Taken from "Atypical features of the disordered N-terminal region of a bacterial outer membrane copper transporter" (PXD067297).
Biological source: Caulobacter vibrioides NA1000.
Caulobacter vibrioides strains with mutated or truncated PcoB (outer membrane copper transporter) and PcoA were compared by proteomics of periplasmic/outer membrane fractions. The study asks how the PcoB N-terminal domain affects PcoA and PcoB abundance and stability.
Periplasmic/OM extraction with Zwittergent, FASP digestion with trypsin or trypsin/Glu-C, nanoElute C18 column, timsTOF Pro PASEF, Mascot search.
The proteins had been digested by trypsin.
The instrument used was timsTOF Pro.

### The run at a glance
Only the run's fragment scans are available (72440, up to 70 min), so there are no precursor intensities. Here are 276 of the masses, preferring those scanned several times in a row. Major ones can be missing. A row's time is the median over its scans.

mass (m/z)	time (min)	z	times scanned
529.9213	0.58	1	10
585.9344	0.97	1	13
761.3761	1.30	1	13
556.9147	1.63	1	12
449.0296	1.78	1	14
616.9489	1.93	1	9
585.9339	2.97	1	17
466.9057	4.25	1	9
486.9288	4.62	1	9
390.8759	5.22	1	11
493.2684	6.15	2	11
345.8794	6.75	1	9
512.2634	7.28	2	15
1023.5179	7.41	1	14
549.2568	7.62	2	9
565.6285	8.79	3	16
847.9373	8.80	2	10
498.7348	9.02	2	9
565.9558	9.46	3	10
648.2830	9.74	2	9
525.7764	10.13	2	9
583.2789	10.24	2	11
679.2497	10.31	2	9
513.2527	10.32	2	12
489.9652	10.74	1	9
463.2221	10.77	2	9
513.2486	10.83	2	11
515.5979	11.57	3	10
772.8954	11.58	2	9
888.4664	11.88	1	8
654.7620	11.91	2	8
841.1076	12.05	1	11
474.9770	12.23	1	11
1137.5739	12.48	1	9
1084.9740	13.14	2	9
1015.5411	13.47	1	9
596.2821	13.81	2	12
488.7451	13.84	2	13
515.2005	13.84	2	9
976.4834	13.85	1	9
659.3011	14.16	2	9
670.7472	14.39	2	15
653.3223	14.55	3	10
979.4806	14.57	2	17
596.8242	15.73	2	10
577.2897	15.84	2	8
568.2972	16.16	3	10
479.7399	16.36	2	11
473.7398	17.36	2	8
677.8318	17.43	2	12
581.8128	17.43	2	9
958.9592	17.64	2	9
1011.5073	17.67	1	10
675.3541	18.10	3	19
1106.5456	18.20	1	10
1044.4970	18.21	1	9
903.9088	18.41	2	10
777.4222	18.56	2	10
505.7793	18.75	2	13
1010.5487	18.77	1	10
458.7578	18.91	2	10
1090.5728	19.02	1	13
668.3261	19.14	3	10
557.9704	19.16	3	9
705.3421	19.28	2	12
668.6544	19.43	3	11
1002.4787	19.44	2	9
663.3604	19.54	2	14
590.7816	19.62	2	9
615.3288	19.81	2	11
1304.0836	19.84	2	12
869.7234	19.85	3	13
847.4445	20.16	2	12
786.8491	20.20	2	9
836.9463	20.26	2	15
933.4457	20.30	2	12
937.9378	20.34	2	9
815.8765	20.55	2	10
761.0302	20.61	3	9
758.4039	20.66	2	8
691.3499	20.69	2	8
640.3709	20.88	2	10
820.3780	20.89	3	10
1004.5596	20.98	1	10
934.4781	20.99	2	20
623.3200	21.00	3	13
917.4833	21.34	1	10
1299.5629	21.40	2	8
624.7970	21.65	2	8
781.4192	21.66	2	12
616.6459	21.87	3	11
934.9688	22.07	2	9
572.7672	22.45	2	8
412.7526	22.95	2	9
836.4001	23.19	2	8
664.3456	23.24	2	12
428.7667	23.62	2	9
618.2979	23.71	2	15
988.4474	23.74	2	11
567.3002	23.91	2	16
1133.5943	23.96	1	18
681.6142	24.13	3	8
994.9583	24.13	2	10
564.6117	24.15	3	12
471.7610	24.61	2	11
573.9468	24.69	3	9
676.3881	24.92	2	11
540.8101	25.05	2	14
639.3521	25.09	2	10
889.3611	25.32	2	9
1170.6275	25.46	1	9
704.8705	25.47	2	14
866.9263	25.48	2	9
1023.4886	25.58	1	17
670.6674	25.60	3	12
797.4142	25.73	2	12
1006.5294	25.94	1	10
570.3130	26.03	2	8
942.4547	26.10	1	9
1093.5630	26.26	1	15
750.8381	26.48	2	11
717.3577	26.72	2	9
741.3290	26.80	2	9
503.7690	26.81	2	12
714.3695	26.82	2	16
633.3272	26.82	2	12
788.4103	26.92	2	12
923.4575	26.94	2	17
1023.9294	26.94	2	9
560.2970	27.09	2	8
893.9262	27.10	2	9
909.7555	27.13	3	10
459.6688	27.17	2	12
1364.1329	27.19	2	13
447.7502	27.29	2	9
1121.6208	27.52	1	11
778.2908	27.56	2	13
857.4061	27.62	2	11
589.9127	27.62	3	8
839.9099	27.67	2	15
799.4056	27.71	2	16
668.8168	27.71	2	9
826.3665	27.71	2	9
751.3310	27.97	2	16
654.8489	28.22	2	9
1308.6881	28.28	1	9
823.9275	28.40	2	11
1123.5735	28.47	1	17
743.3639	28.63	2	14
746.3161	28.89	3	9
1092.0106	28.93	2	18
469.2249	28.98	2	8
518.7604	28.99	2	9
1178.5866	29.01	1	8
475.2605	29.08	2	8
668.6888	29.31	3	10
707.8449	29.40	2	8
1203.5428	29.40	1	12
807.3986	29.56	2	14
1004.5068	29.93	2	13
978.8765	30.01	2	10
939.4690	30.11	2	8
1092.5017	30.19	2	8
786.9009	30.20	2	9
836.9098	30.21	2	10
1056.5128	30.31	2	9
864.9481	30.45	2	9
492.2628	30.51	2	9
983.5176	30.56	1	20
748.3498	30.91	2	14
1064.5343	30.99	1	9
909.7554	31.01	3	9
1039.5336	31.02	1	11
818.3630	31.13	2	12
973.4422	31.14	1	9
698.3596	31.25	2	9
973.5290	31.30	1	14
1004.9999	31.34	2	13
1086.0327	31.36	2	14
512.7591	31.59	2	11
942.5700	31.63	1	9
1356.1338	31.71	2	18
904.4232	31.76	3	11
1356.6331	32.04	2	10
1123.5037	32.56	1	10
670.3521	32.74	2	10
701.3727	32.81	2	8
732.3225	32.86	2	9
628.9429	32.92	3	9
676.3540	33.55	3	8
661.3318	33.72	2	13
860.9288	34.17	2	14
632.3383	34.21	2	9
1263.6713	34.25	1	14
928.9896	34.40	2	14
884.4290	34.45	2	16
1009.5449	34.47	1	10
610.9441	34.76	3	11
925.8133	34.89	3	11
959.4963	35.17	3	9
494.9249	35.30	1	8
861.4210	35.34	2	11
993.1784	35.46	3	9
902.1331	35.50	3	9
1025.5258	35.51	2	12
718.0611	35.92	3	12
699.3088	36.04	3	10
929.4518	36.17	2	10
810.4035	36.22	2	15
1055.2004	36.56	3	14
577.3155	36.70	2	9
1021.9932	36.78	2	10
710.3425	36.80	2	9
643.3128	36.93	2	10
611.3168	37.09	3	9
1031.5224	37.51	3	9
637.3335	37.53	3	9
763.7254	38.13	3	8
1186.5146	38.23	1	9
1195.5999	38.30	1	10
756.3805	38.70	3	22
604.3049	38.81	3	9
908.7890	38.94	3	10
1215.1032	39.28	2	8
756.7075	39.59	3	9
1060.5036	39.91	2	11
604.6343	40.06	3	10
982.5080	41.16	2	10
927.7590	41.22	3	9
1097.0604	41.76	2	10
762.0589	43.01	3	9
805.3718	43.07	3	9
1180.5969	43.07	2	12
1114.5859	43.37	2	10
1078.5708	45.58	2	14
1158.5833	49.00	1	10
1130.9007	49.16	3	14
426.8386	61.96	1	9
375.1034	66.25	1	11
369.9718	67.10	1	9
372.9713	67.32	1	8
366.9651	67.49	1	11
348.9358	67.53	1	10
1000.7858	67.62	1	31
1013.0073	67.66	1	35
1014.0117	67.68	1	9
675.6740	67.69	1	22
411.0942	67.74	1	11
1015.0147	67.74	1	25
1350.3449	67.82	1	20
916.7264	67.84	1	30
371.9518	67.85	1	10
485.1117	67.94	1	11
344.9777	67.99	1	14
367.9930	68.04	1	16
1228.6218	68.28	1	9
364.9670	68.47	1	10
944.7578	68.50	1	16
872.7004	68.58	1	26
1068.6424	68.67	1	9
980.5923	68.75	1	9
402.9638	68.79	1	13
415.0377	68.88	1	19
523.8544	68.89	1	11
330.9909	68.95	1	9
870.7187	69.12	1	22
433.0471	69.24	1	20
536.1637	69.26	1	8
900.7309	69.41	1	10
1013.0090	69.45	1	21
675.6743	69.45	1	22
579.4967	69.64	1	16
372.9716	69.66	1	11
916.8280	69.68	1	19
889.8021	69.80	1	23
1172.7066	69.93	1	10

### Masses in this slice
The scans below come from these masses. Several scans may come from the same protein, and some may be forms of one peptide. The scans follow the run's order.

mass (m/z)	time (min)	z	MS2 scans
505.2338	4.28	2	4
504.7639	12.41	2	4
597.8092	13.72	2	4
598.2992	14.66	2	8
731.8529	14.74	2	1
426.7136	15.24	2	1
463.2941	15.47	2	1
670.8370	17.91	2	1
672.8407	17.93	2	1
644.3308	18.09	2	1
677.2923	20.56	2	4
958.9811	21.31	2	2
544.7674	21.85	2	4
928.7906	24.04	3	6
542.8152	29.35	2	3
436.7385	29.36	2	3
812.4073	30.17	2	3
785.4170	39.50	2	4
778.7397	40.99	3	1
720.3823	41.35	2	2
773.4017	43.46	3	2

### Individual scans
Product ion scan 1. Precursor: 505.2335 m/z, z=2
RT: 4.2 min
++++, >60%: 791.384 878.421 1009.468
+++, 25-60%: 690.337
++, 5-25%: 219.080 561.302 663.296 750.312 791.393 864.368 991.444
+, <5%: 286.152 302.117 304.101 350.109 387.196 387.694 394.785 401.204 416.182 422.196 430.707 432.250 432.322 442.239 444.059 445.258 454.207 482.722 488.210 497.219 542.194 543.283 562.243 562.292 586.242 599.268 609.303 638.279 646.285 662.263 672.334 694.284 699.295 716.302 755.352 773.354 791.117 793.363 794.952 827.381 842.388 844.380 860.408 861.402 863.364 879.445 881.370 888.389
Annotated peaks:
432.250  y3 +REK
561.302  y4 +E
690.337  y5 +E
791.393  y6 +T
878.421  y7 +S
219.080  b2 +MS
863.364  b7
543.283  y4-H2O
672.334  y5-H2O
387.196  y6-H2O 2+
860.408  y7-H2O
861.402  y7-NH3
430.707  y7-H2O 2+
302.117  b3-H2O
716.302  b6-H2O
1009.468  precursor
286.152  int. ER
ID: MSTEEREK (high)
Protein: Stalk cross-band protein StpA (stpA, A0A0H3CCF8)

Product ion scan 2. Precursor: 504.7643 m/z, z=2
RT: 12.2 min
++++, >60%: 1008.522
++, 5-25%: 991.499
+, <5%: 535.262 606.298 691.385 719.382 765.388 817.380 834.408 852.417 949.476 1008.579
Annotated peaks:
765.388  y7
852.417  y8 +S
535.262  b5
606.298  b6 +A
719.382  b7 +L
834.408  b8 +D
817.380  b8-NH3
691.385  a7
1008.522  precursor
ID: RSAYGALDR (fairly high)
Protein: Stalk cross-band protein StpA (stpA, A0A0H3CCF8)

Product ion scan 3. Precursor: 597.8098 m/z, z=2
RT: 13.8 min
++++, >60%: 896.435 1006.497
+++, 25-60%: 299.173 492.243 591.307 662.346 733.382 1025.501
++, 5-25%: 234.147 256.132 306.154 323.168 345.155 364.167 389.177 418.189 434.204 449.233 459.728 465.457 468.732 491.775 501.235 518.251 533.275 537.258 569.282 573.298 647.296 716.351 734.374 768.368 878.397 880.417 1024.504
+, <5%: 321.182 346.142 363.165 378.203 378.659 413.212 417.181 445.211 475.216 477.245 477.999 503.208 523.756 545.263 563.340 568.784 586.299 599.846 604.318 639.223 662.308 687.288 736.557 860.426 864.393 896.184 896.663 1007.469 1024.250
Annotated peaks:
234.147  y2 +SK
321.182  y3 +S
378.203  y4 +G
492.243  y5 +N
591.307  y6 +V
662.346  y7 +A
733.382  y8 +A
896.435  y9 +Y
1024.504  y10 +Q
299.173  b3 +AVQ
533.275  b5 +YA
604.318  b6 +A
475.216  y5-NH3
573.298  y6-H2O
323.168  y7-NH3 2+
716.351  y8-NH3
1006.497  y10-H2O
1007.469  y10-NH3
445.211  b4-NH3
586.299  b6-H2O
363.165  int. QYA
434.204  int. QYAA
ID: AVQYAAVNGSSK (high)
Protein: Stalk cross-band protein StpA (stpA, A0A0H3CCF8)

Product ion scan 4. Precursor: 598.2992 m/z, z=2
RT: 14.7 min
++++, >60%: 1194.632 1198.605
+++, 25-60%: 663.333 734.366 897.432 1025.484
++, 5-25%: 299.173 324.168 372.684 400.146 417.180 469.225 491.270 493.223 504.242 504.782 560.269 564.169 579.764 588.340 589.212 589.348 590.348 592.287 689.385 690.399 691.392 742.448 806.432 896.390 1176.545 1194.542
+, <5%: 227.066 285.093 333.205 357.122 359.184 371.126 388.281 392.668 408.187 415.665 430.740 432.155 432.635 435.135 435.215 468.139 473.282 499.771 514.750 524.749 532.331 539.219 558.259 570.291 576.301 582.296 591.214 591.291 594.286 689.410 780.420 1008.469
Relative to scan 3, the neutral mass is about 0.98 Da heavier. Recurring here: scan 3's b3. Moved by the same mass: that scan's y5 to 493.223, y6 to 592.287, y7 to 663.333, y8 to 734.366, y9 to 897.432.
Annotated peaks:
493.223  y5
592.287  y6 +V
663.333  y7 +A
734.366  y8 +A
897.432  y9 +Y
1025.484  y10 +Q
299.173  b3 +AVQ
1008.469  y10-NH3
504.242  y10-H2O 2+
ID: AVQYAAVN[+0.9840]GSSK (fairly high)
Protein: Stalk cross-band protein StpA (stpA, A0A0H3CCF8)

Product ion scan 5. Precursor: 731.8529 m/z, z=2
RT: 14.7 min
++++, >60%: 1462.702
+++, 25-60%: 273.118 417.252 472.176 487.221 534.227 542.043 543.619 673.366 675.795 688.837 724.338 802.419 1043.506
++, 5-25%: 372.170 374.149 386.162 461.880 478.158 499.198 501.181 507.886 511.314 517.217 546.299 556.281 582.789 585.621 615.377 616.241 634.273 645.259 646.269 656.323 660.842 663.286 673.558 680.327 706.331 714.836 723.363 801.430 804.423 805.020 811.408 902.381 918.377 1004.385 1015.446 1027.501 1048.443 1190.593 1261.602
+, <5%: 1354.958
Annotated peaks:
417.252  y3 +EIR
673.366  y5 +QQ
801.430  y6 +Q
1043.506  y8 +NQ
1190.593  y9 +F
273.118  b3 +SGQ
534.227  b5 +FN
645.259  b6-NH3
1462.702  precursor
ID: SGQFNQQQQEIR (high)
Protein: Stalk cross-band protein StpA (stpA, A0A0H3CCF8)

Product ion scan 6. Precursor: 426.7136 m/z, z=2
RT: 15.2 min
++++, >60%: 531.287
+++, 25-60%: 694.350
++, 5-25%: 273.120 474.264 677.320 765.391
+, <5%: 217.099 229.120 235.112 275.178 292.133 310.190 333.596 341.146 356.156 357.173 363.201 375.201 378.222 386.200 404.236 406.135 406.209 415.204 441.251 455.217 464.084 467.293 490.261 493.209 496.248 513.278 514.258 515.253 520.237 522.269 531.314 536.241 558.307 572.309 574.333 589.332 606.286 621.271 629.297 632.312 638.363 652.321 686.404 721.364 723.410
Annotated peaks:
474.264  y4
531.287  y5 +G
694.350  y6 +Y
765.391  y7 +A
273.120  y2-NH3
386.200  y3-NH3
229.120  y4-NH3 2+
513.278  y5-H2O
514.258  y5-NH3
677.320  y6-NH3
ID: SAYGALDR (high)
Protein: Stalk cross-band protein StpA (stpA, A0A0H3CCF8)

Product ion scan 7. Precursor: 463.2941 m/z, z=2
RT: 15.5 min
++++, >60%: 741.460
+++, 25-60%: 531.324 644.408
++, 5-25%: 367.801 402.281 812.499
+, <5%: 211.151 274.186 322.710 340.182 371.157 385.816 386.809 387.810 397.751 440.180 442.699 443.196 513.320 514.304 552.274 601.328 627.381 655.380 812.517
Annotated peaks:
274.186  y2 +VR
402.281  y3 +K
531.324  y4 +E
644.408  y5 +I
322.710  y5 2+
741.460  y6 +P
812.499  y7 +A
627.381  y5-NH3
397.751  y7-H2O 2+
ID: LAPIEKVR (high)
Protein: Stalk cross-band protein StpA (stpA, A0A0H3CCF8)

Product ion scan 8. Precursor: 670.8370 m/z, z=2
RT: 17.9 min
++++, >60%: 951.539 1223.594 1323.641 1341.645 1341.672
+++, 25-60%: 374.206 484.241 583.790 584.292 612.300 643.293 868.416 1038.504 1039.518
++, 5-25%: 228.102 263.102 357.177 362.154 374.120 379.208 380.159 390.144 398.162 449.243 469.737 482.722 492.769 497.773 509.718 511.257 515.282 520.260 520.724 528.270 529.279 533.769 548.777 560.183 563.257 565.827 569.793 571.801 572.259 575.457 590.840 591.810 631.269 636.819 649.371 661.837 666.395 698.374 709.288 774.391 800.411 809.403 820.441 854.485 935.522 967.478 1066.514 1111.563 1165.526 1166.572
Annotated peaks:
374.206  y4
698.374  y7 +PQV
854.485  y8 +R
951.539  y9 +P
1111.563  y10 +C[+57.0215]
591.810  y11 2+ +A
390.144  b4
643.293  b6 +PR
868.416  b8 +PQ
967.478  b9 +V
484.241  b9 2+
1038.504  b10 +A
1166.572  b11 +Q
583.790  b11 2+
1223.594  b12 +G
612.300  b12 2+
357.177  y4-NH3
511.257  b10-NH3 2+
661.837  precursor-H2O 2+
584.292  b11 2+ 13C
ID: ASAC[+57.0215]PRPQVAQGV (high)
Protein: Stalk cross-band protein StpA (stpA, A0A0H3CCF8)

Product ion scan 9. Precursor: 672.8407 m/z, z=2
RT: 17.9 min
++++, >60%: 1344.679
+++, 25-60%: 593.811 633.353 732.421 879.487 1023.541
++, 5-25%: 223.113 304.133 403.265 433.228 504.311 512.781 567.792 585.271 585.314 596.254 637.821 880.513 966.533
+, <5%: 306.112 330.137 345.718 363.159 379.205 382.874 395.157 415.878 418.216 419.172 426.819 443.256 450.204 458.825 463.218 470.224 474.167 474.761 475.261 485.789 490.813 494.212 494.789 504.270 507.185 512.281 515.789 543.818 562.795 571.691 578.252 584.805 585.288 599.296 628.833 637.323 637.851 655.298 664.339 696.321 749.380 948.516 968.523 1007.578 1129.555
Annotated peaks:
403.265  y3 +K[+57.0215]AK
504.311  y4 +T
633.353  y5 +E
732.421  y6 +V
879.487  y7 +F
966.533  y8 +S
1023.541  y9 +G
512.281  y9 2+
593.811  y10 2+ +Y
637.323  y11 2+ +S
948.516  y8-H2O
474.761  y8-H2O 2+
584.805  y10-H2O 2+
585.288  y10-NH3 2+
304.133  b3-H2O
1344.679  precursor
395.157  int. SYGS
463.218  int. SFVE
ID: ASYGSFVETK[+57.0215]AK (medium) / ASYGSFVETKAK[+57.0215] (very low)
Protein: Stalk cross-band protein StpA (stpA, A0A0H3CCF8), if the peptide is right

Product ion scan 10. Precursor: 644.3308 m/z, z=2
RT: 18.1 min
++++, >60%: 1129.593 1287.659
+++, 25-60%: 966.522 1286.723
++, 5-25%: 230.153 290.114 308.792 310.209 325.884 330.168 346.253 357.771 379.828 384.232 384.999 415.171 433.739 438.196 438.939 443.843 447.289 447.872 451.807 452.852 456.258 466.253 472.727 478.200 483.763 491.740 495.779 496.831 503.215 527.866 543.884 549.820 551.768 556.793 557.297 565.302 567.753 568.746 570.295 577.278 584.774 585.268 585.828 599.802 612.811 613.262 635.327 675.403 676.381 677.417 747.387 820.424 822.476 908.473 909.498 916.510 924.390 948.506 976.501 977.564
Annotated peaks:
447.289  y4
675.403  y6 +VE
822.476  y7 +F
909.498  y8 +S
966.522  y9 +G
483.763  y9 2+
1129.593  y10 +Y
565.302  y10 2+
613.262  b6
948.506  y9-H2O
556.793  y10-NH3 2+
599.802  y11-H2O 2+
585.268  a6
635.327  precursor-H2O 2+
1287.659  precursor
330.168  int. VET
557.297  y10-NH3 2+ 13C
ID: ASYGSFVETKAK (high)
Protein: Stalk cross-band protein StpA (stpA, A0A0H3CCF8)

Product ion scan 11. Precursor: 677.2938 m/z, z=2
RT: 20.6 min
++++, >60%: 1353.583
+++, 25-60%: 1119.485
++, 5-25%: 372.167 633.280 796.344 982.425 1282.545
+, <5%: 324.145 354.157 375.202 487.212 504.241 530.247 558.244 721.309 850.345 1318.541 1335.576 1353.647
Annotated peaks:
375.202  y3 +AER
504.241  y4 +E
633.280  y5 +E
796.344  y6 +Y
982.425  y7 +W
1119.485  y8 +H
1282.545  y9 +Y
372.167  b3 +AYH
558.244  b4 +W
721.309  b5 +Y
850.345  b6 +E
487.212  y4-NH3
354.157  b3-H2O
530.247  a4
1353.583  precursor
324.145  int. HW
ID: AYHWYEEAER (high)
Protein: Stalk cross-band protein StpA (stpA, A0A0H3CCF8)

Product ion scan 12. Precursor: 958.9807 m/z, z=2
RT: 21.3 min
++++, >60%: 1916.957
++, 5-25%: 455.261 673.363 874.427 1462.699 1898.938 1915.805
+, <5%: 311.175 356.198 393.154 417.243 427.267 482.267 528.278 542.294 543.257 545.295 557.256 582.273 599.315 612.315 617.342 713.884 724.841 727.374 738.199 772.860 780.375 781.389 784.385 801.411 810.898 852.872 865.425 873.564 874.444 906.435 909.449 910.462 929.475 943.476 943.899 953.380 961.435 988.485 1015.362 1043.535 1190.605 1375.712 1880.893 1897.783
Against scan 5, this peptide measures about 454.26 Da heavier. The peaks in common include scan 5's y3, y5, y6 and y9. Moved by the same mass: that scan's b3 to 727.374 (b8 here), b5 to 988.485 (b10 here).
Annotated peaks:
417.243  y3 +EIR
545.295  y4 +Q
673.363  y5 +Q
801.411  y6 +Q
929.475  y7 +Q
1043.535  y8 +N
1190.605  y9 +F
1462.699  y12 +SGQ
781.389  y13 2+ +V
909.449  y16 2+ +AQG
356.198  b4
455.261  b5 +V
542.294  b6 +S
599.315  b7 +G
727.374  b8 +Q
874.444  b9 +F
988.485  b10 +N
528.278  y4-NH3
784.385  y6-NH3
865.425  y15-NH3 2+
427.267  a5
1916.957  precursor
ID: VAQGVSGQFNQQQQEIR (high)
Protein: Stalk cross-band protein StpA (stpA, A0A0H3CCF8)

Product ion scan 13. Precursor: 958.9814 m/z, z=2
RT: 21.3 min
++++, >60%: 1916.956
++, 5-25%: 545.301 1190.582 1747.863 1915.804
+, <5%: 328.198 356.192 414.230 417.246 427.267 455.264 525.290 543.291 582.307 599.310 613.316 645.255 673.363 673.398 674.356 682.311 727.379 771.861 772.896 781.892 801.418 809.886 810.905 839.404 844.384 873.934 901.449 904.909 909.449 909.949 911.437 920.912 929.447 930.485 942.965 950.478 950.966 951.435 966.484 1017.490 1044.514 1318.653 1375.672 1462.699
The same precursor as scan 12 and at about the same time. Recurring here: that scan's b8, y3, y4, y5, y6, y9, y12 and y16 2+.
Annotated peaks:
417.246  y3 +EIR
545.301  y4 +Q
673.363  y5 +Q
801.418  y6 +Q
1190.582  y9 +FNQ
1318.653  y10 +Q
1375.672  y11 +G
1462.699  y12 +S
809.886  y14 2+ +GV
873.934  y15 2+ +Q
909.449  y16 2+ +A
356.192  b4
455.264  b5 +V
599.310  b7 +SG
727.379  b8 +Q
328.198  a4
427.267  a5
950.478  precursor-NH3 2+
1916.956  precursor
909.949  y16 2+ 13C
ID: VAQGVSGQFNQQQQEIR (high)
Protein: Stalk cross-band protein StpA (stpA, A0A0H3CCF8)

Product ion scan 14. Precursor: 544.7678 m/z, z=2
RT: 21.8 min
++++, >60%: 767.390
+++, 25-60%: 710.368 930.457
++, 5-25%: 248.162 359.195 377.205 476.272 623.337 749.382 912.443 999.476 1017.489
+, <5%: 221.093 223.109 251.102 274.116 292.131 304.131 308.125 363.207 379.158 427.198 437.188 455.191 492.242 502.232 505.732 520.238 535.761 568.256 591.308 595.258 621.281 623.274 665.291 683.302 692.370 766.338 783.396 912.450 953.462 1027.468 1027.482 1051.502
Against scan 10, the neutral mass is about 199.13 Da lighter. Moved by the same mass: that scan's y4 to 248.162 (y2 here), y6 to 476.272 (y4 here), y7 to 623.337 (y5 here), y8 to 710.368 (y6 here), y9 to 767.390 (y7 here).
Annotated peaks:
248.162  y2 +TK
377.205  y3 +E
476.272  y4 +V
623.337  y5 +F
710.368  y6 +S
767.390  y7 +G
930.457  y8 +Y
1017.489  y9 +S
379.158  b4
359.195  y3-H2O
692.370  y6-H2O
749.382  y7-H2O
912.443  y8-H2O
999.476  y9-H2O
304.131  b3-H2O
595.258  b6-H2O
535.761  precursor-H2O 2+
221.093  int. YG
223.109  int. SY-CO
251.102  int. SY
292.131  int. GSF
308.125  int. SYG
455.191  int. YGSF
ID: ASYGSFVETK (high)
Protein: Stalk cross-band protein StpA (stpA, A0A0H3CCF8)

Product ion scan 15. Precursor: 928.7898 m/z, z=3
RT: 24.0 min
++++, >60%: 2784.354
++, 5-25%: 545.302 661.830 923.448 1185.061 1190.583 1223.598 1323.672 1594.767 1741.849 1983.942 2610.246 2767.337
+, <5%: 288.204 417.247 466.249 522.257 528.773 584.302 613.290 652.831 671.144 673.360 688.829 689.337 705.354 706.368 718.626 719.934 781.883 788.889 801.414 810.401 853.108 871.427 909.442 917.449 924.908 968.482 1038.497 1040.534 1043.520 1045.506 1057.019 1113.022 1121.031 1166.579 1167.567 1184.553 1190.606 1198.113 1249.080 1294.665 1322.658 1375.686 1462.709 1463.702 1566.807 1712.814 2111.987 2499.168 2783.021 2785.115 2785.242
Against scan 13, the neutral mass is about 867.40 Da heavier. Shared peaks include scan 13's y3, y4, y5, y6, y9, y11, y12 and y16 2+. Shifted by that mass: that scan's b4 to 1223.598 (b12 here), b5 to 1322.658 (b13 here), b8 to 1594.767 (b16 here).
Annotated peaks:
288.204  y2 +IR
417.247  y3 +E
545.302  y4 +Q
673.360  y5 +Q
801.414  y6 +Q
1043.520  y8 +NQ
522.257  y8 2+
1190.583  y9 +F
1375.686  y11 +GQ
1462.709  y12 +S
909.442  y16 2+
1198.113  y21 2+
1038.497  b10
1166.579  b11 +Q
1223.598  b12 +G
1322.658  b13 +V
661.830  b13 2+
705.354  b14 2+ +S
1594.767  b16 +GQ
1741.849  b17 +F
871.427  b17 2+
1983.942  b19 +NQ
2111.987  b20 +Q
1184.553  b22 2+ +QQ
1249.080  b23 2+ +E
2610.246  b24 +I
652.831  b13-H2O 2+
788.889  b16-H2O 2+
1294.665  a13
2784.354  precursor
1463.702  y12 13C
ID: ASAC[+57.0215]PRPQVAQGVSGQFNQQQQEIR (high)
Protein: Stalk cross-band protein StpA (stpA, A0A0H3CCF8)

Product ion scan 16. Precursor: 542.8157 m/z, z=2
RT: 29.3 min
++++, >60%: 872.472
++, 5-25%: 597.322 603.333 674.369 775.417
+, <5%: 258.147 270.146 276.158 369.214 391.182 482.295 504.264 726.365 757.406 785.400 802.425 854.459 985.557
Annotated peaks:
276.158  y2 +EK
391.182  y3 +D
504.264  y4 +L
603.333  y5 +V
674.369  y6 +A
775.417  y7 +T
872.472  y8 +P
985.557  y9 +I
482.295  b5
258.147  y2-H2O
757.406  y7-H2O
854.459  y8-H2O
270.146  int. PTA
369.214  int. PTAV
597.322  int. PTAVLD
ID: VIPTAVLDEK (high)
Protein: Stalk cross-band protein StpA (stpA, A0A0H3CCF8)

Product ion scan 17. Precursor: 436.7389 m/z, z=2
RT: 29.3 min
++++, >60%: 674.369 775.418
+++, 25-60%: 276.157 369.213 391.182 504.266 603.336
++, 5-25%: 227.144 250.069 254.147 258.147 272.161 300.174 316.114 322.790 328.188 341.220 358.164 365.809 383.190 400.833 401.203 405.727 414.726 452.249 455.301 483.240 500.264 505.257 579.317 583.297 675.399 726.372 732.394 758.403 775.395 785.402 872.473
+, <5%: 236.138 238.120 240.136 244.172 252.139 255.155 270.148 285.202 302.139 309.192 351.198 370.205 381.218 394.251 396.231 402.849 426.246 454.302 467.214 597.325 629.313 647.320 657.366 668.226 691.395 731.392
Compared with scan 16, the neutral mass is about 212.15 Da lighter. Recurring here: scan 16's y2, y3, y4, y5, y6 and y7. Moved by the same mass: that scan's b5 to 270.148 (b3 here).
Annotated peaks:
276.157  y2 +EK
391.182  y3 +D
504.266  y4 +L
603.336  y5 +V
674.369  y6 +A
775.418  y7 +T
270.148  b3 +PTA
369.213  b4 +V
597.325  b6 +LD
726.372  b7 +E
258.147  y2-H2O
758.403  y7-NH3
252.139  b3-H2O
351.198  b4-H2O
579.317  b6-H2O
341.220  a4
872.473  precursor
272.161  int. TAV
328.188  int. VLD
358.164  int. LDE
ID: PTAVLDEK (high)
Protein: Stalk cross-band protein StpA (stpA, A0A0H3CCF8)

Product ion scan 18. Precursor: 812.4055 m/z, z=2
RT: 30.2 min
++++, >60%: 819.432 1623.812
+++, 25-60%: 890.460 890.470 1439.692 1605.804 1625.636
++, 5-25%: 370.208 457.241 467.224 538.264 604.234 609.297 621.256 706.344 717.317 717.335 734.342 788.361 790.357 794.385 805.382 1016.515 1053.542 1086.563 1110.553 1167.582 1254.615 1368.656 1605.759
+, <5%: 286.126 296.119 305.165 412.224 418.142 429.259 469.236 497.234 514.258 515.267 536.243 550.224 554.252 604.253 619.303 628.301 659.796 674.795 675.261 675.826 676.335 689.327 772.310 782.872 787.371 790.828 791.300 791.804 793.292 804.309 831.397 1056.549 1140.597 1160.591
Annotated peaks:
467.224  y3 +YER
538.264  y4 +A
609.297  y5 +A
819.432  y7 +PI
890.470  y8 +A
1053.542  y9 +Y
1110.553  y10 +G
1167.582  y11 +G
1254.615  y12 +S
1368.656  y13 +N
1439.692  y14 +A
370.208  b4
457.241  b5 +S
514.258  b6 +G
734.342  b8 +GY
805.382  b9 +A
1086.563  b12 +PIA
619.303  y12-NH3 2+
675.826  y13-H2O 2+
497.234  b6-NH3
554.252  b7-NH3
717.317  b8-NH3
787.371  b9-H2O
788.361  b9-NH3
1623.812  precursor
ID: ALANSGGYAPIAAYER (high)
Protein: Stalk cross-band protein StpA (stpA, A0A0H3CCF8)

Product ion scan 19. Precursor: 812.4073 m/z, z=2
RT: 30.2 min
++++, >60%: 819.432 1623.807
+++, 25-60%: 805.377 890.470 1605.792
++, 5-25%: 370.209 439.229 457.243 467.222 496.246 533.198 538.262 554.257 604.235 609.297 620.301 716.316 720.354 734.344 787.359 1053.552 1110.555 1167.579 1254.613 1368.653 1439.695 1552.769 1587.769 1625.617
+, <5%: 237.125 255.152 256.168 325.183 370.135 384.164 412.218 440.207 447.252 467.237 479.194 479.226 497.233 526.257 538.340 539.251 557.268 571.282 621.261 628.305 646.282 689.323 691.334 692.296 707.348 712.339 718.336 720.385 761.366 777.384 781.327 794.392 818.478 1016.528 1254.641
Same precursor as scan 18 and at about the same time. Shared peaks include that scan's y7, y8, y9, y10, y11, y12, y13 and y14.
Annotated peaks:
467.222  y3 +YER
538.262  y4 +A
609.297  y5 +A
819.432  y7 +PI
890.470  y8 +A
1053.552  y9 +Y
1110.555  y10 +G
1167.579  y11 +G
1254.613  y12 +S
1368.653  y13 +N
1439.695  y14 +A
720.354  y14 2+
1552.769  y15 +L
256.168  b3 +ALA
370.209  b4 +N
457.243  b5 +S
571.282  b7 +GG
734.344  b8 +Y
805.377  b9 +A
439.229  b5-H2O
440.207  b5-NH3
496.246  b6-H2O
497.233  b6-NH3
554.257  b7-NH3
787.359  b9-H2O
777.384  a9
1623.807  precursor
ID: ALANSGGYAPIAAYER (high)
Protein: Stalk cross-band protein StpA (stpA, A0A0H3CCF8)

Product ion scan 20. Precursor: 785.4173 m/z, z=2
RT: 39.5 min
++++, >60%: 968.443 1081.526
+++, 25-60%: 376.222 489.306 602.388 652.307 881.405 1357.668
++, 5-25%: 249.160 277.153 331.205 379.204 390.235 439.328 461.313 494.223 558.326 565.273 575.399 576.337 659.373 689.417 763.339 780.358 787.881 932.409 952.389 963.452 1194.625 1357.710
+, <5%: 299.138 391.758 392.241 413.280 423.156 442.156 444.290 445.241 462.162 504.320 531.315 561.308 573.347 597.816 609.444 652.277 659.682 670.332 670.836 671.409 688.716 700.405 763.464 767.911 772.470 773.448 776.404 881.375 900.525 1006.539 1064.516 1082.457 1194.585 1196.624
Annotated peaks:
379.204  y3 +GFR
565.273  y5 +AD
652.307  y6 +S
780.358  y7 +Q
881.405  y8 +T
968.443  y9 +S
1081.526  y10 +L
1194.625  y11 +I
597.816  y11 2+
1357.668  y12 +Y
376.222  b3 +VIY
489.306  b4 +I
602.388  b5 +L
689.417  b6 +S
763.339  y7-NH3
1064.516  y10-NH3
670.332  y12-H2O 2+
670.836  y12-NH3 2+
671.409  b6-H2O
772.470  b7-H2O
900.525  b8-H2O
461.313  a4
776.404  precursor-H2O 2+
249.160  int. IY-CO
277.153  int. IY
390.235  int. IYI
ID: VIYILSTQSADGFR (high)
Protein: Stalk cross-band protein StpA (stpA, A0A0H3CCF8)

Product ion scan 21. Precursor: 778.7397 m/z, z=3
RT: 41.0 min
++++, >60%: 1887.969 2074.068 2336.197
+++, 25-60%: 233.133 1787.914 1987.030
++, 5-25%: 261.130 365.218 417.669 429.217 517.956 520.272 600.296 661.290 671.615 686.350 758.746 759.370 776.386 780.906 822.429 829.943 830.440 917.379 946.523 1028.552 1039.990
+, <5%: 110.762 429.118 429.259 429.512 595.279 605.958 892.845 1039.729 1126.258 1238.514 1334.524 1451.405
Annotated peaks:
1987.030  y18
2074.068  y19 +S
261.130  b2 +M[+15.9949]L
776.386  b7
1887.969  b17
600.296  y11-NH3 2+
429.217  b4-H2O
233.133  a2
ID: M[+15.9949]LSVTEVQTLQSMIGRPNTGR (low)
Protein: Stalk cross-band protein StpA (stpA, A0A0H3CCF8), if the peptide is right

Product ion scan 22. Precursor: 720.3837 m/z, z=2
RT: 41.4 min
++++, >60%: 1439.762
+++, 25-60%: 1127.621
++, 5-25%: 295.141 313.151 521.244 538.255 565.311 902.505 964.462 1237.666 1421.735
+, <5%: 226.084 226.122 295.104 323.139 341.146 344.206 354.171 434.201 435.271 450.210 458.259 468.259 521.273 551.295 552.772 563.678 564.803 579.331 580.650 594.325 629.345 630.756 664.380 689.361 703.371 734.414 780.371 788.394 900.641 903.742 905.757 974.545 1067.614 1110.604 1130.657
Annotated peaks:
435.271  y3 +LFR
734.414  y6 +ALD
902.505  y8 +PA
1127.621  y11 +PGA
313.151  b3 +PSQ
538.255  b6 +PGA
1110.604  y11-NH3
1237.666  y12-H2O
295.141  b3-H2O
521.244  b6-NH3
1439.762  precursor
ID: PSQPGAPAALDLFR (medium)
Protein: Stalk cross-band protein StpA (stpA, A0A0H3CCF8), if the peptide is right

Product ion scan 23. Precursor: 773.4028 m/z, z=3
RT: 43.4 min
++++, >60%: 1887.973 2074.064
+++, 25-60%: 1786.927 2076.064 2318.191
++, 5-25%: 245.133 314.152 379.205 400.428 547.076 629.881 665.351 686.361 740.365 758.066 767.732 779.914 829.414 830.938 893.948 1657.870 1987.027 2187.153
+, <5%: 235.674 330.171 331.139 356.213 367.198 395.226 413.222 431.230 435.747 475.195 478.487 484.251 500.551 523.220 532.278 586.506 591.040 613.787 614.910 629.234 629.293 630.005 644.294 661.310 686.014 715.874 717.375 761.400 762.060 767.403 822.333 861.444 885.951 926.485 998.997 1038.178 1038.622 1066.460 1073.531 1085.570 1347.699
Annotated peaks:
379.205  y7 2+
435.747  y8 2+ +I
665.351  y12 2+
715.874  y13 2+ +T
779.914  y14 2+ +Q
1657.870  y15 +V
1786.927  y16 +E
893.948  y16 2+
1887.973  y17 +T
1987.027  y18 +V
2074.064  y19 +S
2187.153  y20 +L
245.133  b2 +ML
431.230  b4 +SV
532.278  b5 +T
661.310  b6 +E
314.152  b3-H2O
413.222  b4-H2O
1085.570  b10-NH3
767.403  precursor-H2O 3+
767.732  precursor-NH3 3+
2318.191  precursor
ID: MLSVTEVQTLQSMIGRPNTGR (high)
Protein: Stalk cross-band protein StpA (stpA, A0A0H3CCF8)

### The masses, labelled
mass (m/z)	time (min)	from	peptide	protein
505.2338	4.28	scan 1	MSTEEREK	stpA
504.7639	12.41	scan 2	RSAYGALDR	stpA
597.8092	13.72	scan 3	AVQYAAVNGSSK	stpA
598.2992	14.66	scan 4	AVQYAAVN[+0.9840]GSSK	stpA
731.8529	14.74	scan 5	SGQFNQQQQEIR	stpA
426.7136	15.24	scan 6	SAYGALDR	stpA
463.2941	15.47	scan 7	LAPIEKVR	stpA
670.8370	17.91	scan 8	ASAC[+57.0215]PRPQVAQGV	stpA
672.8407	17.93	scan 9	ASYGSFVETK[+57.0215]AK (uncertain)	stpA, if the peptide is right
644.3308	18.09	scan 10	ASYGSFVETKAK	stpA
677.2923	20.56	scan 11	AYHWYEEAER	stpA
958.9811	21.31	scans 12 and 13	VAQGVSGQFNQQQQEIR	stpA
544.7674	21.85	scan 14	ASYGSFVETK	stpA
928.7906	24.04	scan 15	ASAC[+57.0215]PRPQVAQGVSGQFNQQQQEIR	stpA
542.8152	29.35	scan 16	VIPTAVLDEK	stpA
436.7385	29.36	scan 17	PTAVLDEK	stpA
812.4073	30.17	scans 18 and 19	ALANSGGYAPIAAYER	stpA
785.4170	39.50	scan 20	VIYILSTQSADGFR	stpA
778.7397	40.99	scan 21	M[+15.9949]LSVTEVQTLQSMIGRPNTGR (uncertain)	stpA, if the peptide is right
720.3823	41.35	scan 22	PSQPGAPAALDLFR (uncertain)	stpA, if the peptide is right
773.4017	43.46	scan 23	MLSVTEVQTLQSMIGRPNTGR	stpA

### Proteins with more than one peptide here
- Scans 1, 2, 3, 4, 5, 6, 7, 8, 10, 11, 12, 13, 14, 15, 16, 17, 18, 19, 20 and 23: 17 peptides of Stalk cross-band protein StpA (stpA, A0A0H3CCF8). These scans cover residues 60-84, 128-143, 163-171, 176-183, 188-201, 279-290, 345-395 and 417-426 of its 533 residues. Scans 9, 21 and 22 may belong here too.